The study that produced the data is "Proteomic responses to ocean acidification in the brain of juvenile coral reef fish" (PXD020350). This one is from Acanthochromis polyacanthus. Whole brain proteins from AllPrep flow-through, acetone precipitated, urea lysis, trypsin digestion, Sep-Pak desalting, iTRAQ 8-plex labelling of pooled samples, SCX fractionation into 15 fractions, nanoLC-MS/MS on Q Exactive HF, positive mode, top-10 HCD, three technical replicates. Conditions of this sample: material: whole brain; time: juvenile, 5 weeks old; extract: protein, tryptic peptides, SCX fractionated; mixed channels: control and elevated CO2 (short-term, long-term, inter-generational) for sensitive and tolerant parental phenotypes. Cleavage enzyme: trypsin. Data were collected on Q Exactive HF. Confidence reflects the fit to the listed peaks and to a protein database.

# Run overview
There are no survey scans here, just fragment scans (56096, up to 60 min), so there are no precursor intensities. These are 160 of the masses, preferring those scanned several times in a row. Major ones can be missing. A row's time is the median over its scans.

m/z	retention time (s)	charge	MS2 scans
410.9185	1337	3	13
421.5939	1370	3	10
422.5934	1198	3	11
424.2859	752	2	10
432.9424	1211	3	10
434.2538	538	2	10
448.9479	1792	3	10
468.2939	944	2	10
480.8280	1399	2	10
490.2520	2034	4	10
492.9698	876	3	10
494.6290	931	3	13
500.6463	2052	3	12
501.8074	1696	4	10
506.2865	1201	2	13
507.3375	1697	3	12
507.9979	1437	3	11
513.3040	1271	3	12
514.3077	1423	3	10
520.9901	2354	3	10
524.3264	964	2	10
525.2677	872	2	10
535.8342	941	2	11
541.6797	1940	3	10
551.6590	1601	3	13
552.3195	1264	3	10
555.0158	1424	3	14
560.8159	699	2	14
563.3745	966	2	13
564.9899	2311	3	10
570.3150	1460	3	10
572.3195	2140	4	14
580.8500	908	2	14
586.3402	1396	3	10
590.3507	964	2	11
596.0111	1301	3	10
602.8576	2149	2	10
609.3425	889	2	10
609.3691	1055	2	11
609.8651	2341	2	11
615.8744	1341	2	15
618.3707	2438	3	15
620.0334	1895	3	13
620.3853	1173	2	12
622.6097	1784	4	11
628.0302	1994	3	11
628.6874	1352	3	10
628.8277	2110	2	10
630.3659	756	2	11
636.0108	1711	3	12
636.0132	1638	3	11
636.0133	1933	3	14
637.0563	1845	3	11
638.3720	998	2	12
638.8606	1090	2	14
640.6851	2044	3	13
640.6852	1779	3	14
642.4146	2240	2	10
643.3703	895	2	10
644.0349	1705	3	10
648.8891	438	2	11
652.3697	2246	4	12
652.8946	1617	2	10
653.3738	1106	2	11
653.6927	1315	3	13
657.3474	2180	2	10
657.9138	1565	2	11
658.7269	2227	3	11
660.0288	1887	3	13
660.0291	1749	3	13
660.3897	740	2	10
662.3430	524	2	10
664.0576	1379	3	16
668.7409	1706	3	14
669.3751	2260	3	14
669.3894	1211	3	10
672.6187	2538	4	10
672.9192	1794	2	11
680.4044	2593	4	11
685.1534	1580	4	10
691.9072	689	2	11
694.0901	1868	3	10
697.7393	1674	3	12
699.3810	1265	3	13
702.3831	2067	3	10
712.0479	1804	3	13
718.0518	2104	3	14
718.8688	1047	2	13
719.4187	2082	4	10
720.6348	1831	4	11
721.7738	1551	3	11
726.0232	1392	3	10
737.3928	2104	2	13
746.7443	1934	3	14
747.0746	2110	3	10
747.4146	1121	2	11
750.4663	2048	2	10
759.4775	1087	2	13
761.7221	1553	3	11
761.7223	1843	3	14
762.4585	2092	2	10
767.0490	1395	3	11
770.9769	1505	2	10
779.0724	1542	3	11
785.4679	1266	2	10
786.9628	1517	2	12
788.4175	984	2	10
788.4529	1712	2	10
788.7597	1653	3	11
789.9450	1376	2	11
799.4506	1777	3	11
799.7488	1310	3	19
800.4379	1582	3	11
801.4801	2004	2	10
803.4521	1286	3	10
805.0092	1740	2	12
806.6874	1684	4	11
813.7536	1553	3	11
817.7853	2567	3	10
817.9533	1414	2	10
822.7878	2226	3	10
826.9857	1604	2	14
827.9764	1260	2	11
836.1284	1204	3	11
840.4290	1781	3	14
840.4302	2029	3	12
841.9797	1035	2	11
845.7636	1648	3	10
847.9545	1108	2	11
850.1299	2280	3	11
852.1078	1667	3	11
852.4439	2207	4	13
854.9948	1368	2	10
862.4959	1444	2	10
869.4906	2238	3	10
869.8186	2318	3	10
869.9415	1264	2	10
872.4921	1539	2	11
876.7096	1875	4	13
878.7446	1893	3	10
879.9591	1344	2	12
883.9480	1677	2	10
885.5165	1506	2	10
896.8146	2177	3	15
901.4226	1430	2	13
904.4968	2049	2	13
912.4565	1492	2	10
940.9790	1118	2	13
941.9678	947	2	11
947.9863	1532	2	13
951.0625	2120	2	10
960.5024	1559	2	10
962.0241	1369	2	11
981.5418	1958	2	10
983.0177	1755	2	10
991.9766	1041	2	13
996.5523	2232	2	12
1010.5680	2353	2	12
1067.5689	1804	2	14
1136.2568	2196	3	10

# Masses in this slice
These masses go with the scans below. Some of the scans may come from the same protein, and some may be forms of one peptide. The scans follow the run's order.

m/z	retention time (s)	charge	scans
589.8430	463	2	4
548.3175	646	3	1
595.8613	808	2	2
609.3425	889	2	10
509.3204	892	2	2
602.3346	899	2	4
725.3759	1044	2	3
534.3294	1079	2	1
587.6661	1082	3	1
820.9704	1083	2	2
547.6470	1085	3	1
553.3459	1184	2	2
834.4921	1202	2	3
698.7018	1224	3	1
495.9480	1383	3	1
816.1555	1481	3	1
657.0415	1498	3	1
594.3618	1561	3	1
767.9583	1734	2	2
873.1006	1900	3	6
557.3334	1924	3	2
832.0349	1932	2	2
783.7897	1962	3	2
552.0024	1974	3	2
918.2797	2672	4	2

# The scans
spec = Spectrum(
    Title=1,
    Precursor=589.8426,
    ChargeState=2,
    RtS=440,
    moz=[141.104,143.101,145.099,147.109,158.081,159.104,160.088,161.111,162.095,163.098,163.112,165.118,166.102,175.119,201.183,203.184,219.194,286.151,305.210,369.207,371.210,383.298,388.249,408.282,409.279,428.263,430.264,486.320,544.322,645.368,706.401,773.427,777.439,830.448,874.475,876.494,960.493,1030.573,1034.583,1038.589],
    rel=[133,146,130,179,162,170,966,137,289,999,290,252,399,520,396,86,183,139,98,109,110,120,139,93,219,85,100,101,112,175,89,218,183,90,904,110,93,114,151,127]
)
Top hit: (itraq8)-TQTAAVQR
Confidence: confident
Explained peaks: 175.119 -> y1+, 286.151 -> y2-NH3+, 305.210 -> tag ion, 544.322 -> y5+, 645.368 -> y6+, 706.401 -> b4+, 773.427 -> y7+, 777.439 -> b5+

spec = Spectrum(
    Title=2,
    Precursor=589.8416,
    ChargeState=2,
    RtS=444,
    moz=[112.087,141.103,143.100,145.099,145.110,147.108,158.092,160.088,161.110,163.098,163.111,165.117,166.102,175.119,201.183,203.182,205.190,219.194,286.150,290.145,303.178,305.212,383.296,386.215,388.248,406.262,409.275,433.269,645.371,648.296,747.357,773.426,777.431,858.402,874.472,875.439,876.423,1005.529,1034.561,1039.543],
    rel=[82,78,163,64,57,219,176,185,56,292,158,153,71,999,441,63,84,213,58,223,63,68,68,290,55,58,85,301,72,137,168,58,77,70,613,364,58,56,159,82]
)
Same precursor as scan 1 and at about the same time. Recurring here: scan 1's b5+, y1+, y6+ and y7+.
Top hit: (itraq8)-TQTAAVQR
Confidence: confident
Explained peaks: 112.087 -> R-NH3 immonium, 158.092 -> y1-NH3+, 175.119 -> y1+, 286.150 -> y2-NH3+, 303.178 -> y2+, 305.212 -> tag ion, 406.262 -> b1+, 645.371 -> y6+, 773.426 -> y7+, 777.431 -> b5+

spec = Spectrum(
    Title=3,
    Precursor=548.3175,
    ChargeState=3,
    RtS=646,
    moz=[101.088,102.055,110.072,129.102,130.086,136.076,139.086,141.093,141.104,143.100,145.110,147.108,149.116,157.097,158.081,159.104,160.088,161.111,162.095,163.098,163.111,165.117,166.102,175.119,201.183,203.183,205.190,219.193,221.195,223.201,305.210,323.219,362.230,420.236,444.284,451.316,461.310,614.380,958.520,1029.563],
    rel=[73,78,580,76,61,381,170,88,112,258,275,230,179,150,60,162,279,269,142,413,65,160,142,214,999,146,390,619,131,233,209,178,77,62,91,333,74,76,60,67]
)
Top hit: (itraq8)-RPAEAEAYK(itraq8)
Confidence: fairly confident
Explained peaks: 102.055 -> E immonium, 136.076 -> Y immonium, 305.210 -> tag ion, 451.316 -> y1+, 461.310 -> b1+, 614.380 -> y2+, 958.520 -> b6+, 1029.563 -> b7+

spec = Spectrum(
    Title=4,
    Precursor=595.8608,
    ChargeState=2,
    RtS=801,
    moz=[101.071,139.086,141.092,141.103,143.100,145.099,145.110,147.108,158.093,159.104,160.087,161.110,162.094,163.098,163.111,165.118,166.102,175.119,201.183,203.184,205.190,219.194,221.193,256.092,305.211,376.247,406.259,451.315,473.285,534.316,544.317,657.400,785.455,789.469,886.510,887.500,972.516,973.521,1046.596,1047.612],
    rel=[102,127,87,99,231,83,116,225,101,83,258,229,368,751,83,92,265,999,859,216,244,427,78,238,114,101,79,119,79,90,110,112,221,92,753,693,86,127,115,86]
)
Top hit: (itraq8)-TQIAAVQR
Confidence: confident
Explained peaks: 101.071 -> Q immonium, 158.093 -> y1-NH3+, 175.119 -> y1+, 305.211 -> tag ion, 406.259 -> b1+, 473.285 -> y4+, 534.316 -> b2+, 544.317 -> y5+, 657.400 -> y6+, 785.455 -> y7+, 789.469 -> b5+

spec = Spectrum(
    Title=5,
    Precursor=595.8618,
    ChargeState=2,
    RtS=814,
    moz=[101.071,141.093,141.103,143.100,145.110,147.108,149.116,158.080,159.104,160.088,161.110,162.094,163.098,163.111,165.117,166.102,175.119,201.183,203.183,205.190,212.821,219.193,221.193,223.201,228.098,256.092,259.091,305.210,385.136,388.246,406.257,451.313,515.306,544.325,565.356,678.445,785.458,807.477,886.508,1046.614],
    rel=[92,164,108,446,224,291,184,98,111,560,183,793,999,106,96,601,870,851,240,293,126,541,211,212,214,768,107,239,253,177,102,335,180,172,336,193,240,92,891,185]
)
The same precursor as scan 4 and at about the same time. The peaks in common include scan 4's b1+, y1+, y5+ and y7+.
Top hit: (itraq8)-TQIAAVQR
Confidence: fairly confident
Explained peaks: 101.071 -> Q immonium, 175.119 -> y1+, 305.210 -> tag ion, 406.257 -> b1+, 544.325 -> y5+, 785.458 -> y7+

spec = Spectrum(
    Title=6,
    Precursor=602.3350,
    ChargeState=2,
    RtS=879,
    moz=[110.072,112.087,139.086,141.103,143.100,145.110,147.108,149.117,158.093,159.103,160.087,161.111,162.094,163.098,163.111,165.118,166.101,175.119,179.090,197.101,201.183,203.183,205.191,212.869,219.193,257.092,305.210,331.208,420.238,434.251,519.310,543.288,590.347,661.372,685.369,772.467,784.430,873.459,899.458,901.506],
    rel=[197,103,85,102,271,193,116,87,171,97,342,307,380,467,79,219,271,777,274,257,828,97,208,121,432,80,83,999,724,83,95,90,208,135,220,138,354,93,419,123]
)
Top hit: (itraq8)-DVAAPDVGR
Confidence: confident
Explained peaks: 112.087 -> R-NH3 immonium, 158.093 -> y1-NH3+, 175.119 -> y1+, 305.210 -> tag ion, 331.208 -> y3+, 420.238 -> b1+, 519.310 -> b2+, 543.288 -> y5+, 590.347 -> b3+, 661.372 -> b4+, 685.369 -> y7+, 784.430 -> y8+, 873.459 -> b6+

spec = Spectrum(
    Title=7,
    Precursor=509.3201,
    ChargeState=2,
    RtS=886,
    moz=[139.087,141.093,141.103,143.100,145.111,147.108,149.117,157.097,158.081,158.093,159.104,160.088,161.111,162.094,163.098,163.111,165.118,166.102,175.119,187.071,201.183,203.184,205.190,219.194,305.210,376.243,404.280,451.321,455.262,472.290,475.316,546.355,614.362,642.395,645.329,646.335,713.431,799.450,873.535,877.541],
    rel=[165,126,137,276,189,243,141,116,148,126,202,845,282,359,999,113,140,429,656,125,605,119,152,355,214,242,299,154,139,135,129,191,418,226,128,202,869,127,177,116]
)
Top hit: (itraq8)-VAAPLSR
Confidence: fairly confident
Explained peaks: 158.093 -> y1-NH3+, 175.119 -> y1+, 305.210 -> tag ion, 404.280 -> b1+, 455.262 -> y4-NH3+, 472.290 -> y4+, 475.316 -> b2+, 546.355 -> b3+, 614.362 -> y6+

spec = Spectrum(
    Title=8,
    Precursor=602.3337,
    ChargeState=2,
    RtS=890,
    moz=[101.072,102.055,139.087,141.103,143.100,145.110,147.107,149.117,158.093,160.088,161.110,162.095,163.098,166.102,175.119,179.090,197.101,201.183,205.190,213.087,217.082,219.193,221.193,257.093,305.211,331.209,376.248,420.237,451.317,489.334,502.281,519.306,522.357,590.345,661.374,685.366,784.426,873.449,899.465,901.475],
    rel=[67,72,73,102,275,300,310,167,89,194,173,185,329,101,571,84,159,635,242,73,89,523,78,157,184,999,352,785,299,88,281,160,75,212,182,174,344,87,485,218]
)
Same precursor as scan 6 and at about the same time. Recurring here: scan 6's b2+, b3+, b4+, b6+, y1+, y3+, y7+ and y8+.
Top hit: (itraq8)-DVAAPDVGR
Confidence: confident
Explained peaks: 158.093 -> y1-NH3+, 175.119 -> y1+, 305.211 -> tag ion, 331.209 -> y3+, 420.237 -> b1+, 519.306 -> b2+, 590.345 -> b3+, 661.374 -> b4+, 685.366 -> y7+, 784.426 -> y8+, 873.449 -> b6+

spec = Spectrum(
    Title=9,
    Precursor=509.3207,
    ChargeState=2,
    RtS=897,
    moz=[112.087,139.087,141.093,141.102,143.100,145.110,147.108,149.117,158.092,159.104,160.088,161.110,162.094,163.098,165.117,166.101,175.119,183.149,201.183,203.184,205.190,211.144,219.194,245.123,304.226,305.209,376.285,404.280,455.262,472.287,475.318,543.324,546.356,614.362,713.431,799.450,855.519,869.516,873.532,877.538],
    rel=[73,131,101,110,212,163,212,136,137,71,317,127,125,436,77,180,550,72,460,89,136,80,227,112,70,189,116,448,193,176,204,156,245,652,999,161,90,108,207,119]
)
The same precursor as scan 7 and at about the same time. The peaks in common include scan 7's b1+, b2+, b3+, y1+, y4+ and y6+.
Top hit: (itraq8)-VAAPLSR
Confidence: confident
Explained peaks: 112.087 -> R-NH3 immonium, 158.092 -> y1-NH3+, 175.119 -> y1+, 245.123 -> y2-NH3+, 376.285 -> a1+, 404.280 -> b1+, 455.262 -> y4-NH3+, 472.287 -> y4+, 475.318 -> b2+, 543.324 -> y5+, 546.356 -> b3+, 614.362 -> y6+

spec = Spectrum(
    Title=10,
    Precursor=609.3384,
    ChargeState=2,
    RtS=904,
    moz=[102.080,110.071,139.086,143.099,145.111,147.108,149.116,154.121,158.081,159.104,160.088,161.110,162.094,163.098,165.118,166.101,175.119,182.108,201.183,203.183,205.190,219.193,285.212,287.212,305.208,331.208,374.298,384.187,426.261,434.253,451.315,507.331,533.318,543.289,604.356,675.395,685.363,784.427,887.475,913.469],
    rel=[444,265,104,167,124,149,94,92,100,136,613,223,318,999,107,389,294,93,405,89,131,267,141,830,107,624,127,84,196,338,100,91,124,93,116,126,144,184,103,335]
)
Top hit: (itraq8)-EVAAPDVGR
Confidence: fairly confident
Explained peaks: 175.119 -> y1+, 331.208 -> y3+, 434.253 -> b1+, 533.318 -> b2+, 543.289 -> y5+, 604.356 -> b3+, 675.395 -> b4+, 685.363 -> y7+, 784.427 -> y8+, 887.475 -> b6+

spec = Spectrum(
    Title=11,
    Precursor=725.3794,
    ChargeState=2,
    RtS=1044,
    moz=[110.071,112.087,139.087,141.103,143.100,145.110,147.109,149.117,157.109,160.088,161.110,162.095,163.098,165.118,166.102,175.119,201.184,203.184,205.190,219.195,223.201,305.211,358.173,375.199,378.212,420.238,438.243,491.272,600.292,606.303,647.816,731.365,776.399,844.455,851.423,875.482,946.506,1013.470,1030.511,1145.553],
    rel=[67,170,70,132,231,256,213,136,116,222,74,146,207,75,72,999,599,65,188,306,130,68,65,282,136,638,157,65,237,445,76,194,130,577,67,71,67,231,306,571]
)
Top hit: (itraq8)-DADIGVAEAER
Confidence: confident
Explained peaks: 112.087 -> R-NH3 immonium, 157.109 -> y1-H2O+, 175.119 -> y1+, 305.211 -> tag ion, 358.173 -> y3-NH3+, 375.199 -> y3+, 420.238 -> b1+, 491.272 -> b2+, 606.303 -> b3+, 731.365 -> y7+, 776.399 -> b5+, 844.455 -> y8+, 875.482 -> b6+, 946.506 -> b7+, 1013.470 -> y10-NH3+, 1030.511 -> y10+

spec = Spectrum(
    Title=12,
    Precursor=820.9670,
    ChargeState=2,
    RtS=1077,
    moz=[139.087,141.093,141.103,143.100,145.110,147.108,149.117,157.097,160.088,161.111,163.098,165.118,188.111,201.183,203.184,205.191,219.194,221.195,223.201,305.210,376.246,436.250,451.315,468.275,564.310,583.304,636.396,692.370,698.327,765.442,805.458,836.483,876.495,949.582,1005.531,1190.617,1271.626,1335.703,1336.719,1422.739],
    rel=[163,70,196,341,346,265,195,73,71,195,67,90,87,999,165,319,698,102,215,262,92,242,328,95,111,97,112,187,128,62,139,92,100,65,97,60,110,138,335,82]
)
Top hit: (itraq8)-MQQLAEGQK(itraq8)
Confidence: confident
Explained peaks: 305.210 -> tag ion, 436.250 -> b1+, 451.315 -> y1+, 564.310 -> b2+, 636.396 -> y3+, 692.370 -> b3+, 765.442 -> y4+, 805.458 -> b4+, 836.483 -> y5+, 876.495 -> b5+, 1005.531 -> b6+, 1190.617 -> b8+

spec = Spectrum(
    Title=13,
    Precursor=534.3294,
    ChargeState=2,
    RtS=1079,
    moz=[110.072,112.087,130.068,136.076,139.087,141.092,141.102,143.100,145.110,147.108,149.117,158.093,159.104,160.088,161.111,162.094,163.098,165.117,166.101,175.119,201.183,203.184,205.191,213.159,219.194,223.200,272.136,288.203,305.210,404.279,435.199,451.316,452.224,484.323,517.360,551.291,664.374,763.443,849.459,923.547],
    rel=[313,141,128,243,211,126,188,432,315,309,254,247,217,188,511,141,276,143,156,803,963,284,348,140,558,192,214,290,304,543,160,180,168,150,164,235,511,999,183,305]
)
Top hit: (itraq8)-VIVYGGR
Confidence: confident
Explained peaks: 112.087 -> R-NH3 immonium, 136.076 -> Y immonium, 158.093 -> y1-NH3+, 175.119 -> y1+, 272.136 -> y3-NH3+, 305.210 -> tag ion, 404.279 -> b1+, 435.199 -> y4-NH3+, 452.224 -> y4+, 517.360 -> b2+, 551.291 -> y5+, 664.374 -> y6+

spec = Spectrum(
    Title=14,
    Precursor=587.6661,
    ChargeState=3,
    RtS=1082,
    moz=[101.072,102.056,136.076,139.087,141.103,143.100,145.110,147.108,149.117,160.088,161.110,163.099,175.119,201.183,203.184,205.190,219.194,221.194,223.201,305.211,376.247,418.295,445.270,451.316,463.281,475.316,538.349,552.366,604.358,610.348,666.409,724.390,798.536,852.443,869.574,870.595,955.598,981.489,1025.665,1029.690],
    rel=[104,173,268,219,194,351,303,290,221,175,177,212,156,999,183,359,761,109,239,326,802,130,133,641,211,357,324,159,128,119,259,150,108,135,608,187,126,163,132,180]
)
Top hit: (itraq8)-ASFNQEINTK(itraq8) via the M+1 peak
Confidence: confident
Explained peaks: 101.072 -> Q immonium, 102.056 -> E immonium, 305.211 -> tag ion, 376.247 -> b1+, 445.270 -> b2-H2O+, 451.316 -> y1+, 463.281 -> b2+, 552.366 -> y2+, 610.348 -> b3+, 666.409 -> y3+, 724.390 -> b4+, 852.443 -> b5+, 981.489 -> b6+

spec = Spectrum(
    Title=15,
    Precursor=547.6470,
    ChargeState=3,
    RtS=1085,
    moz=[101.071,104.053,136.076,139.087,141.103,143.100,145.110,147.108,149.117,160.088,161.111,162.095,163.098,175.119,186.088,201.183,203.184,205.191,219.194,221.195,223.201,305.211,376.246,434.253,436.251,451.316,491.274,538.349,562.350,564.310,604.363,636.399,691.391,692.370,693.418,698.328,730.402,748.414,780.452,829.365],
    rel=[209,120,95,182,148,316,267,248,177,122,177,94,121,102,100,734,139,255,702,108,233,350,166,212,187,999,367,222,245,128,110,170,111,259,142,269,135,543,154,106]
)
Top hit: (itraq8)-ADLSGISGGQK(itraq8)
Confidence: fairly confident
Other possibilities: (itraq8)-MQQLAEGQK(itraq8) (doubtful)
Explained peaks, assuming the first: 101.071 -> Q immonium, 305.211 -> tag ion, 376.246 -> b1+, 451.316 -> y1+, 491.274 -> b2+, 562.350 -> y2-NH3+, 604.363 -> b3+, 636.399 -> y3+, 691.391 -> b4+, 693.418 -> y4+, 730.402 -> b5-H2O+, 748.414 -> b5+, 780.452 -> y5+

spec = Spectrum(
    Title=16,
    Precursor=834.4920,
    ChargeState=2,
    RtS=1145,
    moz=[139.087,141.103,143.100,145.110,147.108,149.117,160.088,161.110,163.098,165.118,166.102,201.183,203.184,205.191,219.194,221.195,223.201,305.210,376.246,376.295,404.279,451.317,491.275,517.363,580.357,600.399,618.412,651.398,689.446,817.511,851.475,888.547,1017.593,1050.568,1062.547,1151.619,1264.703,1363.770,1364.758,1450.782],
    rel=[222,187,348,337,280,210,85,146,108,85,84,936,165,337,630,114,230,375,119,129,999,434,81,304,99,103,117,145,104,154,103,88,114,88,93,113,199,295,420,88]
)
Top hit: (itraq8)-VLTAQAEAEK(itraq8)
Confidence: confident
Explained peaks: 305.210 -> tag ion, 404.279 -> b1+, 451.317 -> y1+, 517.363 -> b2+, 580.357 -> y2+, 600.399 -> b3-H2O+, 618.412 -> b3+, 651.398 -> y3+, 689.446 -> b4+, 817.511 -> b5+, 851.475 -> y5+, 888.547 -> b6+, 1017.593 -> b7+, 1050.568 -> y7+, 1151.619 -> y8+, 1264.703 -> y9+

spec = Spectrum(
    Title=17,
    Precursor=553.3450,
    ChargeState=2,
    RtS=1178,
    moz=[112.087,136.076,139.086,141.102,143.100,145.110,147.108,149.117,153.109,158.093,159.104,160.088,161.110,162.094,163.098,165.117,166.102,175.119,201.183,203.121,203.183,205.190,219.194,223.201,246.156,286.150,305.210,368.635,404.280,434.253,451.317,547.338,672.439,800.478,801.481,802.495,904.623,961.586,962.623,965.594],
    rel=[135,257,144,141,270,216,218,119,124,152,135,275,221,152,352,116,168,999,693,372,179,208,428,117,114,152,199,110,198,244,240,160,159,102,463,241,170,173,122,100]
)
Top hit: (itraq8)-EILTVAR
Confidence: doubtful
Other possibilities: (itraq8)-ELIATVR (doubtful)
Explained peaks, assuming the first: 112.087 -> R-NH3 immonium, 158.093 -> y1-NH3+, 175.119 -> y1+, 246.156 -> y2+, 305.210 -> tag ion, 434.253 -> b1+, 547.338 -> b2+, 672.439 -> y6+

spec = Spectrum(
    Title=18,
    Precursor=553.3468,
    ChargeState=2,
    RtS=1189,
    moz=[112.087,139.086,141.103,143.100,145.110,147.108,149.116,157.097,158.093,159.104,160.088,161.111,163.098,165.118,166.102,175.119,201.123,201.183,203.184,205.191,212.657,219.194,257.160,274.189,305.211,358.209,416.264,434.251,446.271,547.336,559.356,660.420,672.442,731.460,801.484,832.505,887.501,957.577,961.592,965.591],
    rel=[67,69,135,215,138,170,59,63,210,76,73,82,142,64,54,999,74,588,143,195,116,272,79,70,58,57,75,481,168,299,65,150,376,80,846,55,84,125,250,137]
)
Top hit: (itraq8)-ELIATVR
Confidence: confident
Explained peaks: 112.087 -> R-NH3 immonium, 158.093 -> y1-NH3+, 175.119 -> y1+, 201.123 -> TV internal, 257.160 -> y2-NH3+, 274.189 -> y2+, 305.211 -> tag ion, 358.209 -> y3-NH3+, 434.251 -> b1+, 446.271 -> y4+, 547.336 -> b2+, 559.356 -> y5+, 660.420 -> b3+, 672.442 -> y6+, 731.460 -> b4+, 832.505 -> b5+

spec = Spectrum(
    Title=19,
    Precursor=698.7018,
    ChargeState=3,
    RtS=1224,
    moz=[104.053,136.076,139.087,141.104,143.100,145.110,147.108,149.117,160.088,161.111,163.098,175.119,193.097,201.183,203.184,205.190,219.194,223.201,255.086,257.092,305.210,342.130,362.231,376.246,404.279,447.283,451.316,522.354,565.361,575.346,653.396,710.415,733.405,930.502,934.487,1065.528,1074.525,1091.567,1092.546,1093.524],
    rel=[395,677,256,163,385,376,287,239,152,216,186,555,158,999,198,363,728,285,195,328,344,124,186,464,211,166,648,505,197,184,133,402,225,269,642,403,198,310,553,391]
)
Top hit: (itraq8)-AAQSGTGGMVGYGMAK(itraq8)
Confidence: confident
Explained peaks: 104.053 -> M immonium, 136.076 -> Y immonium, 305.210 -> tag ion, 376.246 -> b1+, 447.283 -> b2+, 451.316 -> y1+, 522.354 -> y2+, 575.346 -> b3+, 653.396 -> y3+, 710.415 -> y4+, 930.502 -> y6+, 934.487 -> b8+, 1065.528 -> b9+

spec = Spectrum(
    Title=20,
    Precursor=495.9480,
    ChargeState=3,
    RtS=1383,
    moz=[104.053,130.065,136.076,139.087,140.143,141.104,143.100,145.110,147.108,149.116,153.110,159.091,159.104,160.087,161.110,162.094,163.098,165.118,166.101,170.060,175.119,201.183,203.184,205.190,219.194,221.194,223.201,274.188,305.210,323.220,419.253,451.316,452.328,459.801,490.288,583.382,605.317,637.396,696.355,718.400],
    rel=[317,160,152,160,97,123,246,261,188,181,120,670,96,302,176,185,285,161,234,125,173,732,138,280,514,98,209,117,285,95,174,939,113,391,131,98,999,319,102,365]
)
Top hit: (itraq8)-NADLMWK(itraq8)
Confidence: confident
Explained peaks: 104.053 -> M immonium, 159.091 -> W immonium, 305.210 -> tag ion, 419.253 -> b1+, 451.316 -> y1+, 490.288 -> b2+, 605.317 -> b3+, 637.396 -> y2+, 718.400 -> b4+

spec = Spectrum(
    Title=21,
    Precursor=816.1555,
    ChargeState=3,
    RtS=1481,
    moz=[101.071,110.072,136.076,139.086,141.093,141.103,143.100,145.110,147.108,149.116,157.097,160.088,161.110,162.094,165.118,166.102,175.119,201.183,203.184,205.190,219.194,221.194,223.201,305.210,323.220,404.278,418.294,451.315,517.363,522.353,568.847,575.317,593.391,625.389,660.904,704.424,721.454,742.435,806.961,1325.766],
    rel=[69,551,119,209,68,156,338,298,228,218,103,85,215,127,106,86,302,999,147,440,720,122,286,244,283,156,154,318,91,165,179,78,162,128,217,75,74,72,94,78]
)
Top hit: (itraq8)-K(itraq8)AEAQLAYELQAAK(itraq8)
Confidence: confident
Explained peaks: 101.071 -> Q immonium, 136.076 -> Y immonium, 305.210 -> tag ion, 451.315 -> y1+, 522.353 -> y2+, 568.847 -> b5++, 593.391 -> y3+, 625.389 -> b6++, 660.904 -> b7++, 704.424 -> y4-NH3+, 721.454 -> y4+, 742.435 -> b8++, 806.961 -> b9++

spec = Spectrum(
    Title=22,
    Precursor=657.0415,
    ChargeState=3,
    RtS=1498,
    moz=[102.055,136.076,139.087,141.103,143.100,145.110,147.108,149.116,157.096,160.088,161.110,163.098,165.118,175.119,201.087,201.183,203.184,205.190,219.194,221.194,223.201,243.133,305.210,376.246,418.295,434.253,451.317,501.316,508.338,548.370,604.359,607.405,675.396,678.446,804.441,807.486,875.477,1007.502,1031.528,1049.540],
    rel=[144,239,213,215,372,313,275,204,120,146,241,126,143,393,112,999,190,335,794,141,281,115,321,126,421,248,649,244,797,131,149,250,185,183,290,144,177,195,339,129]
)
Top hit: (itraq8)-IGEAEASSIEAVGK(itraq8)
Confidence: confident
Explained peaks: 102.055 -> E immonium, 305.210 -> tag ion, 418.295 -> b1+, 451.317 -> y1+, 508.338 -> y2+, 604.359 -> b3+, 607.405 -> y3+, 675.396 -> b4+, 678.446 -> y4+, 804.441 -> b5+, 807.486 -> y5+, 875.477 -> b6+, 1031.528 -> b8-H2O+, 1049.540 -> b8+

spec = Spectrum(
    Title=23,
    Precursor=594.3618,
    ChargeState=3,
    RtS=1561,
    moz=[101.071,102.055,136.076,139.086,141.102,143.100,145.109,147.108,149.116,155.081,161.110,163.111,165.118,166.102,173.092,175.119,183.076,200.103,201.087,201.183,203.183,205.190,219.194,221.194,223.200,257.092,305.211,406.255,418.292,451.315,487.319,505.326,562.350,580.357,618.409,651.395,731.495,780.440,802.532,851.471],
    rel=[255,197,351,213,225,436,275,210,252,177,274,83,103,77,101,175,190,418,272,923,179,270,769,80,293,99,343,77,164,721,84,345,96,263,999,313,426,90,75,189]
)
Top hit: (itraq8)-TVLIAQAEAEK(itraq8)
Confidence: fairly confident
Explained peaks: 101.071 -> Q immonium, 102.055 -> E immonium, 305.211 -> tag ion, 406.255 -> b1+, 451.315 -> y1+, 487.319 -> b2-H2O+, 505.326 -> b2+, 562.350 -> y2-H2O+, 580.357 -> y2+, 618.409 -> b3+, 651.395 -> y3+, 731.495 -> b4+, 780.440 -> y4+, 802.532 -> b5+, 851.471 -> y5+

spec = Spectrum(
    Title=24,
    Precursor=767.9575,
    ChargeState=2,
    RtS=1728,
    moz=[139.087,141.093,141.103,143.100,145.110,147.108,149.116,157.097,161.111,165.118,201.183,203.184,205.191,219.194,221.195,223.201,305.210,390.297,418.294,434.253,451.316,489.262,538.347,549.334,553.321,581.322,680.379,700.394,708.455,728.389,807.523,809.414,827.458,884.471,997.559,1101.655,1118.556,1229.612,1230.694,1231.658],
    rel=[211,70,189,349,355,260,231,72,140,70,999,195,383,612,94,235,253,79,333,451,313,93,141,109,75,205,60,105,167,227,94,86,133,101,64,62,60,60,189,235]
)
Top hit: (itraq8)-EFFVGLSK(itraq8)
Confidence: confident
Explained peaks: 305.210 -> tag ion, 434.253 -> b1+, 451.316 -> y1+, 538.347 -> y2+, 553.321 -> a2+, 581.322 -> b2+, 700.394 -> a3+, 708.455 -> y4+, 728.389 -> b3+, 807.523 -> y5+, 827.458 -> b4+, 884.471 -> b5+, 997.559 -> b6+, 1101.655 -> y7+

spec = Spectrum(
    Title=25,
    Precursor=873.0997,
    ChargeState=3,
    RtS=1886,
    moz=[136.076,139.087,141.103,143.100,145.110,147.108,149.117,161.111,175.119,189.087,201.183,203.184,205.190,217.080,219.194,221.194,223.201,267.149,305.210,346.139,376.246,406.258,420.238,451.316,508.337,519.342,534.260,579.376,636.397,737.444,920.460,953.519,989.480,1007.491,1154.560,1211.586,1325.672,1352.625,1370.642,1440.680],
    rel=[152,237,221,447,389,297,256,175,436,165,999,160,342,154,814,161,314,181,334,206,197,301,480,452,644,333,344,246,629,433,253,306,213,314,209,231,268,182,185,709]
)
Top hit: no reliable match

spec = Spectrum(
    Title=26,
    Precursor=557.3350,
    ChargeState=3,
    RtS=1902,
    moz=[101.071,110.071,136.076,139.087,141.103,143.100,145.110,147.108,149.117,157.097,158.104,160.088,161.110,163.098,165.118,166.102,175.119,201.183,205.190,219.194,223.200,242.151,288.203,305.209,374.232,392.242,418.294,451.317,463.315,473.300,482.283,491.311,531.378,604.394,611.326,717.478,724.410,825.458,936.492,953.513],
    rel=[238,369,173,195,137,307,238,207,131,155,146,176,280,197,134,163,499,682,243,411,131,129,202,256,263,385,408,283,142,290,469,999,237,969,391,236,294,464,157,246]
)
Top hit: (itraq8)-SVILQTLEGHLR
Confidence: confident
Explained peaks: 101.071 -> Q immonium, 110.071 -> H immonium, 175.119 -> y1+, 242.151 -> LQ internal, 288.203 -> y2+, 392.242 -> b1+, 463.315 -> a2+, 473.300 -> b2-H2O+, 482.283 -> y4+, 491.311 -> b2+, 604.394 -> b3+, 611.326 -> y5+, 717.478 -> b4+, 724.410 -> y6+, 825.458 -> y7+, 936.492 -> y8-NH3+, 953.513 -> y8+

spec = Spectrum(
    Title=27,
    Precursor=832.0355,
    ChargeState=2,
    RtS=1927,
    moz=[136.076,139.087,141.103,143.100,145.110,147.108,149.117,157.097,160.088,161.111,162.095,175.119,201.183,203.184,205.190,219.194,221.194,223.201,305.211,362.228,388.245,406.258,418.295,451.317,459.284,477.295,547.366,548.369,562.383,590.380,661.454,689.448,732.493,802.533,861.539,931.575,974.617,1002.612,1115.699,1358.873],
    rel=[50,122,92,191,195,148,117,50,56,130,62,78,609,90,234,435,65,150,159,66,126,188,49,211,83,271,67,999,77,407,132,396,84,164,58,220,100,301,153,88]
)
Top hit: (itraq8)-TALVLEALPK(itraq8)
Confidence: confident
Explained peaks: 305.211 -> tag ion, 406.258 -> b1+, 451.317 -> y1+, 459.284 -> b2-H2O+, 477.295 -> b2+, 548.369 -> y2+, 562.383 -> a3+, 590.380 -> b3+, 661.454 -> y3+, 689.448 -> b4+, 732.493 -> y4+, 802.533 -> b5+, 861.539 -> y5+, 931.575 -> b6+, 974.617 -> y6+, 1002.612 -> b7+, 1115.699 -> b8+

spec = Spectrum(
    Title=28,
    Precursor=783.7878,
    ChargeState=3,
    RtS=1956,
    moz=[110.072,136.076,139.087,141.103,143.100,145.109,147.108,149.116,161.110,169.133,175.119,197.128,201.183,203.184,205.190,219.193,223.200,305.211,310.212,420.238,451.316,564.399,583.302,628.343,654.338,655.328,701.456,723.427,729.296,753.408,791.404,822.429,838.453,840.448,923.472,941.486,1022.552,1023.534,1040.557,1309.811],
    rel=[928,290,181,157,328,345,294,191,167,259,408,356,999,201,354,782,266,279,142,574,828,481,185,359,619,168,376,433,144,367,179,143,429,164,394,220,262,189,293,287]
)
Top hit: (itraq8)-DYAVSTVPVLEGLHLK(itraq8)
Confidence: confident
Explained peaks: 110.072 -> H immonium, 136.076 -> Y immonium, 169.133 -> VP-CO internal, 197.128 -> VP internal, 305.211 -> tag ion, 310.212 -> PVL internal, 420.238 -> b1+, 451.316 -> y1+, 564.399 -> y2+, 583.302 -> b2+, 654.338 -> b3+, 701.456 -> y3+, 753.408 -> b4+, 822.429 -> b5-H2O+, 840.448 -> b5+, 923.472 -> b6-H2O+, 941.486 -> b6+, 1022.552 -> b7-H2O+, 1040.557 -> b7+, 1309.811 -> y9+

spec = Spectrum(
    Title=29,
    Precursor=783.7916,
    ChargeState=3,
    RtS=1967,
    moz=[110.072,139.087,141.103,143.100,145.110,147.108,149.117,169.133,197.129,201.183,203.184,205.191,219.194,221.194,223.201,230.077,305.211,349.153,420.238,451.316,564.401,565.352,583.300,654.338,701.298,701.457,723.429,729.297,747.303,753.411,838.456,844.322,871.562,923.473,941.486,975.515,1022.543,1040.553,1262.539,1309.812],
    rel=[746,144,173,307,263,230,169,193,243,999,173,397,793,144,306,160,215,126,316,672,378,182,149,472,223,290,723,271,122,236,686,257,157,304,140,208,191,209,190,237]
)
Same precursor as scan 28 and at about the same time. Recurring here: scan 28's b3+, b4+, b6+, b7+, y1+, y2+, y3+ and y9+.
Top hit: (itraq8)-DYAVSTVPVLEGLHLK(itraq8)
Confidence: confident
Explained peaks: 110.072 -> H immonium, 305.211 -> tag ion, 420.238 -> b1+, 451.316 -> y1+, 564.401 -> y2+, 583.300 -> b2+, 654.338 -> b3+, 701.457 -> y3+, 753.411 -> b4+, 871.562 -> y5+, 923.473 -> b6-H2O+, 941.486 -> b6+, 1022.543 -> b7-H2O+, 1040.553 -> b7+, 1309.812 -> y9+

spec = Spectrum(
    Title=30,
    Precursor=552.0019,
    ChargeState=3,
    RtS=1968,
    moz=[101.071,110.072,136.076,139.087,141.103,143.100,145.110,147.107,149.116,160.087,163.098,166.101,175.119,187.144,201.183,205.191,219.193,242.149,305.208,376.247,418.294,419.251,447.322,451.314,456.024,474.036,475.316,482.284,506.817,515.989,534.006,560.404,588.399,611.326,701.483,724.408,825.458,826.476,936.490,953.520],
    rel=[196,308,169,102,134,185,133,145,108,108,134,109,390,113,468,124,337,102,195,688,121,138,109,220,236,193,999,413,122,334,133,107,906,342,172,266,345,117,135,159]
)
Top hit: (itraq8)-AVLLQTLEGHLR
Confidence: confident
Explained peaks: 101.071 -> Q immonium, 110.072 -> H immonium, 175.119 -> y1+, 242.149 -> LQ internal, 376.247 -> b1+, 447.322 -> a2+, 475.316 -> b2+, 482.284 -> y4+, 560.404 -> a3+, 588.399 -> b3+, 611.326 -> y5+, 701.483 -> b4+, 724.408 -> y6+, 825.458 -> y7+, 936.490 -> y8-NH3+, 953.520 -> y8+

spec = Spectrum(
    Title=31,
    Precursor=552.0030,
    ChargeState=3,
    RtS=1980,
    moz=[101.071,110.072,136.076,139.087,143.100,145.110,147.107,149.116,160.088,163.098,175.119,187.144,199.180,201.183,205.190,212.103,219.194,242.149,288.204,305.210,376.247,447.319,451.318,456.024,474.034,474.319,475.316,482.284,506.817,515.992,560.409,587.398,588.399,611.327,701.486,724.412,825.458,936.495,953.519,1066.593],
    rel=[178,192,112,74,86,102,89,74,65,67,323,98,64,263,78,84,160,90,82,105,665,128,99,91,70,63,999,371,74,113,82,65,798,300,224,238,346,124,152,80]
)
The same precursor as scan 30 and at about the same time. Shared peaks include that scan's b3+, b4+, y1+, y4+, y5+, y6+, y7+ and y8+.
Top hit: (itraq8)-AVLLQTLEGHLR
Confidence: confident
Explained peaks: 101.071 -> Q immonium, 110.072 -> H immonium, 175.119 -> y1+, 242.149 -> LQ internal, 288.204 -> y2+, 305.210 -> tag ion, 376.247 -> b1+, 447.319 -> a2+, 475.316 -> b2+, 482.284 -> y4+, 560.409 -> a3+, 588.399 -> b3+, 611.327 -> y5+, 701.486 -> b4+, 724.412 -> y6+, 825.458 -> y7+, 936.495 -> y8-NH3+, 953.519 -> y8+, 1066.593 -> y9+

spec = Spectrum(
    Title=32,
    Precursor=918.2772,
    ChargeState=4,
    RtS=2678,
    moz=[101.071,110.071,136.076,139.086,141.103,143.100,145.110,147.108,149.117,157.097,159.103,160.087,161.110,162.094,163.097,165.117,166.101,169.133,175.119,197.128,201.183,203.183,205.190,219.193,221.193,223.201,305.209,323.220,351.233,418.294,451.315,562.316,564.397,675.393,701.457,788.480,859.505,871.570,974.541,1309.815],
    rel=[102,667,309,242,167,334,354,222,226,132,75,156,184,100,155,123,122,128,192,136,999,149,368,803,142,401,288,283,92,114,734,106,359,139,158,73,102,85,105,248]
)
Top hit: (itraq8)-GAEILADAFK(itraq8)DYAVSTVPVLEGLHLK(itraq8) via the M+1 peak
Confidence: fairly confident
Explained peaks: 110.071 -> H immonium, 136.076 -> Y immonium, 305.209 -> tag ion, 351.233 -> y3++, 451.315 -> y1+, 562.316 -> b3+, 564.397 -> y2+, 675.393 -> b4+, 701.457 -> y3+, 788.480 -> b5+, 859.505 -> b6+, 871.570 -> y5+, 974.541 -> b7+, 1309.815 -> y9+

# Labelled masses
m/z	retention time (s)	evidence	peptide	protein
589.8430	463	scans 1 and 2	(itraq8)-TQTAAVQR	FLOT2
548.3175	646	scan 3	(itraq8)-RPAEAEAYK(itraq8)	FLOT2
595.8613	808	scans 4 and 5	(itraq8)-TQIAAVQR	a variant or close relative of FLOT2
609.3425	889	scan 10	(itraq8)-EVAAPDVGR	FLOT2
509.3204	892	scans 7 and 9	(itraq8)-VAAPLSR	a variant or close relative of FLOT2
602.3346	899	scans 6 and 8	(itraq8)-DVAAPDVGR	a variant or close relative of FLOT2
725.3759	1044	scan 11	(itraq8)-DADIGVAEAER	FLOT2
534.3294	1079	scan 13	(itraq8)-VIVYGGR	Dihydropteridine reductase (A0A3Q1H2K2)
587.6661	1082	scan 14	(itraq8)-ASFNQEINTK(itraq8) via the M+1 peak	a variant or close relative of FLOT2
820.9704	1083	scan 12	(itraq8)-MQQLAEGQK(itraq8)	FLOT2
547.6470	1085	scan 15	(itraq8)-ADLSGISGGQK(itraq8)	Thyroxine-binding globulin (A0A3Q1EXN8)
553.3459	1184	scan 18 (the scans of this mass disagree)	(itraq8)-ELIATVR	FLOT2
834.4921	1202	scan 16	(itraq8)-VLTAQAEAEK(itraq8)	FLOT2
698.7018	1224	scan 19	(itraq8)-AAQSGTGGMVGYGMAK(itraq8)	Dihydropteridine reductase (A0A3Q1H2K2)
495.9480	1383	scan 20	(itraq8)-NADLMWK(itraq8)	Dihydropteridine reductase (A0A3Q1H2K2)
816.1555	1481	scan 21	(itraq8)-K(itraq8)AEAQLAYELQAAK(itraq8)	FLOT2
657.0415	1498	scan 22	(itraq8)-IGEAEASSIEAVGK(itraq8)	FLOT2
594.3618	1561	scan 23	(itraq8)-TVLIAQAEAEK(itraq8)	a variant or close relative of FLOT2
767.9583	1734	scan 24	(itraq8)-EFFVGLSK(itraq8)	Dimethylarginine dimethylaminohydrolase 1 (A0A3Q1FVU9)
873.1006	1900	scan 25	not assigned	-
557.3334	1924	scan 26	(itraq8)-SVILQTLEGHLR	FLOT2
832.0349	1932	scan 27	(itraq8)-TALVLEALPK(itraq8)	FLOT2
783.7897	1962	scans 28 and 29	(itraq8)-DYAVSTVPVLEGLHLK(itraq8)	Dimethylarginine dimethylaminohydrolase 1 (A0A3Q1FVU9)
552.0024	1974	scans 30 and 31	(itraq8)-AVLLQTLEGHLR	a variant or close relative of FLOT2
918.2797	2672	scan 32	(itraq8)-GAEILADAFK(itraq8)DYAVSTVPVLEGLHLK(itraq8) via the M+1 peak	Dimethylarginine dimethylaminohydrolase 1 (A0A3Q1FVU9)

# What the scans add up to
- Scans 1, 2, 3, 4, 5, 6, 7, 8, 9, 10, 11, 12, 14, 16, 18, 21, 22, 23, 26, 27, 30 and 31: 17 peptides of Flotillin (FLOT2, A0A3Q1F5M2) or of its close relatives.
- Scans 13, 19 and 20: 3 peptides of Dihydropteridine reductase (A0A3Q1H2K2). These scans cover residues 6-12, 96-102 and 132-147 of its 236 residues.
- Scans 24, 28, 29 and 32: 3 peptides of Dimethylarginine dimethylaminohydrolase 1 (A0A3Q1FVU9). These scans cover residues 63-70 and 76-101 of its 211 residues.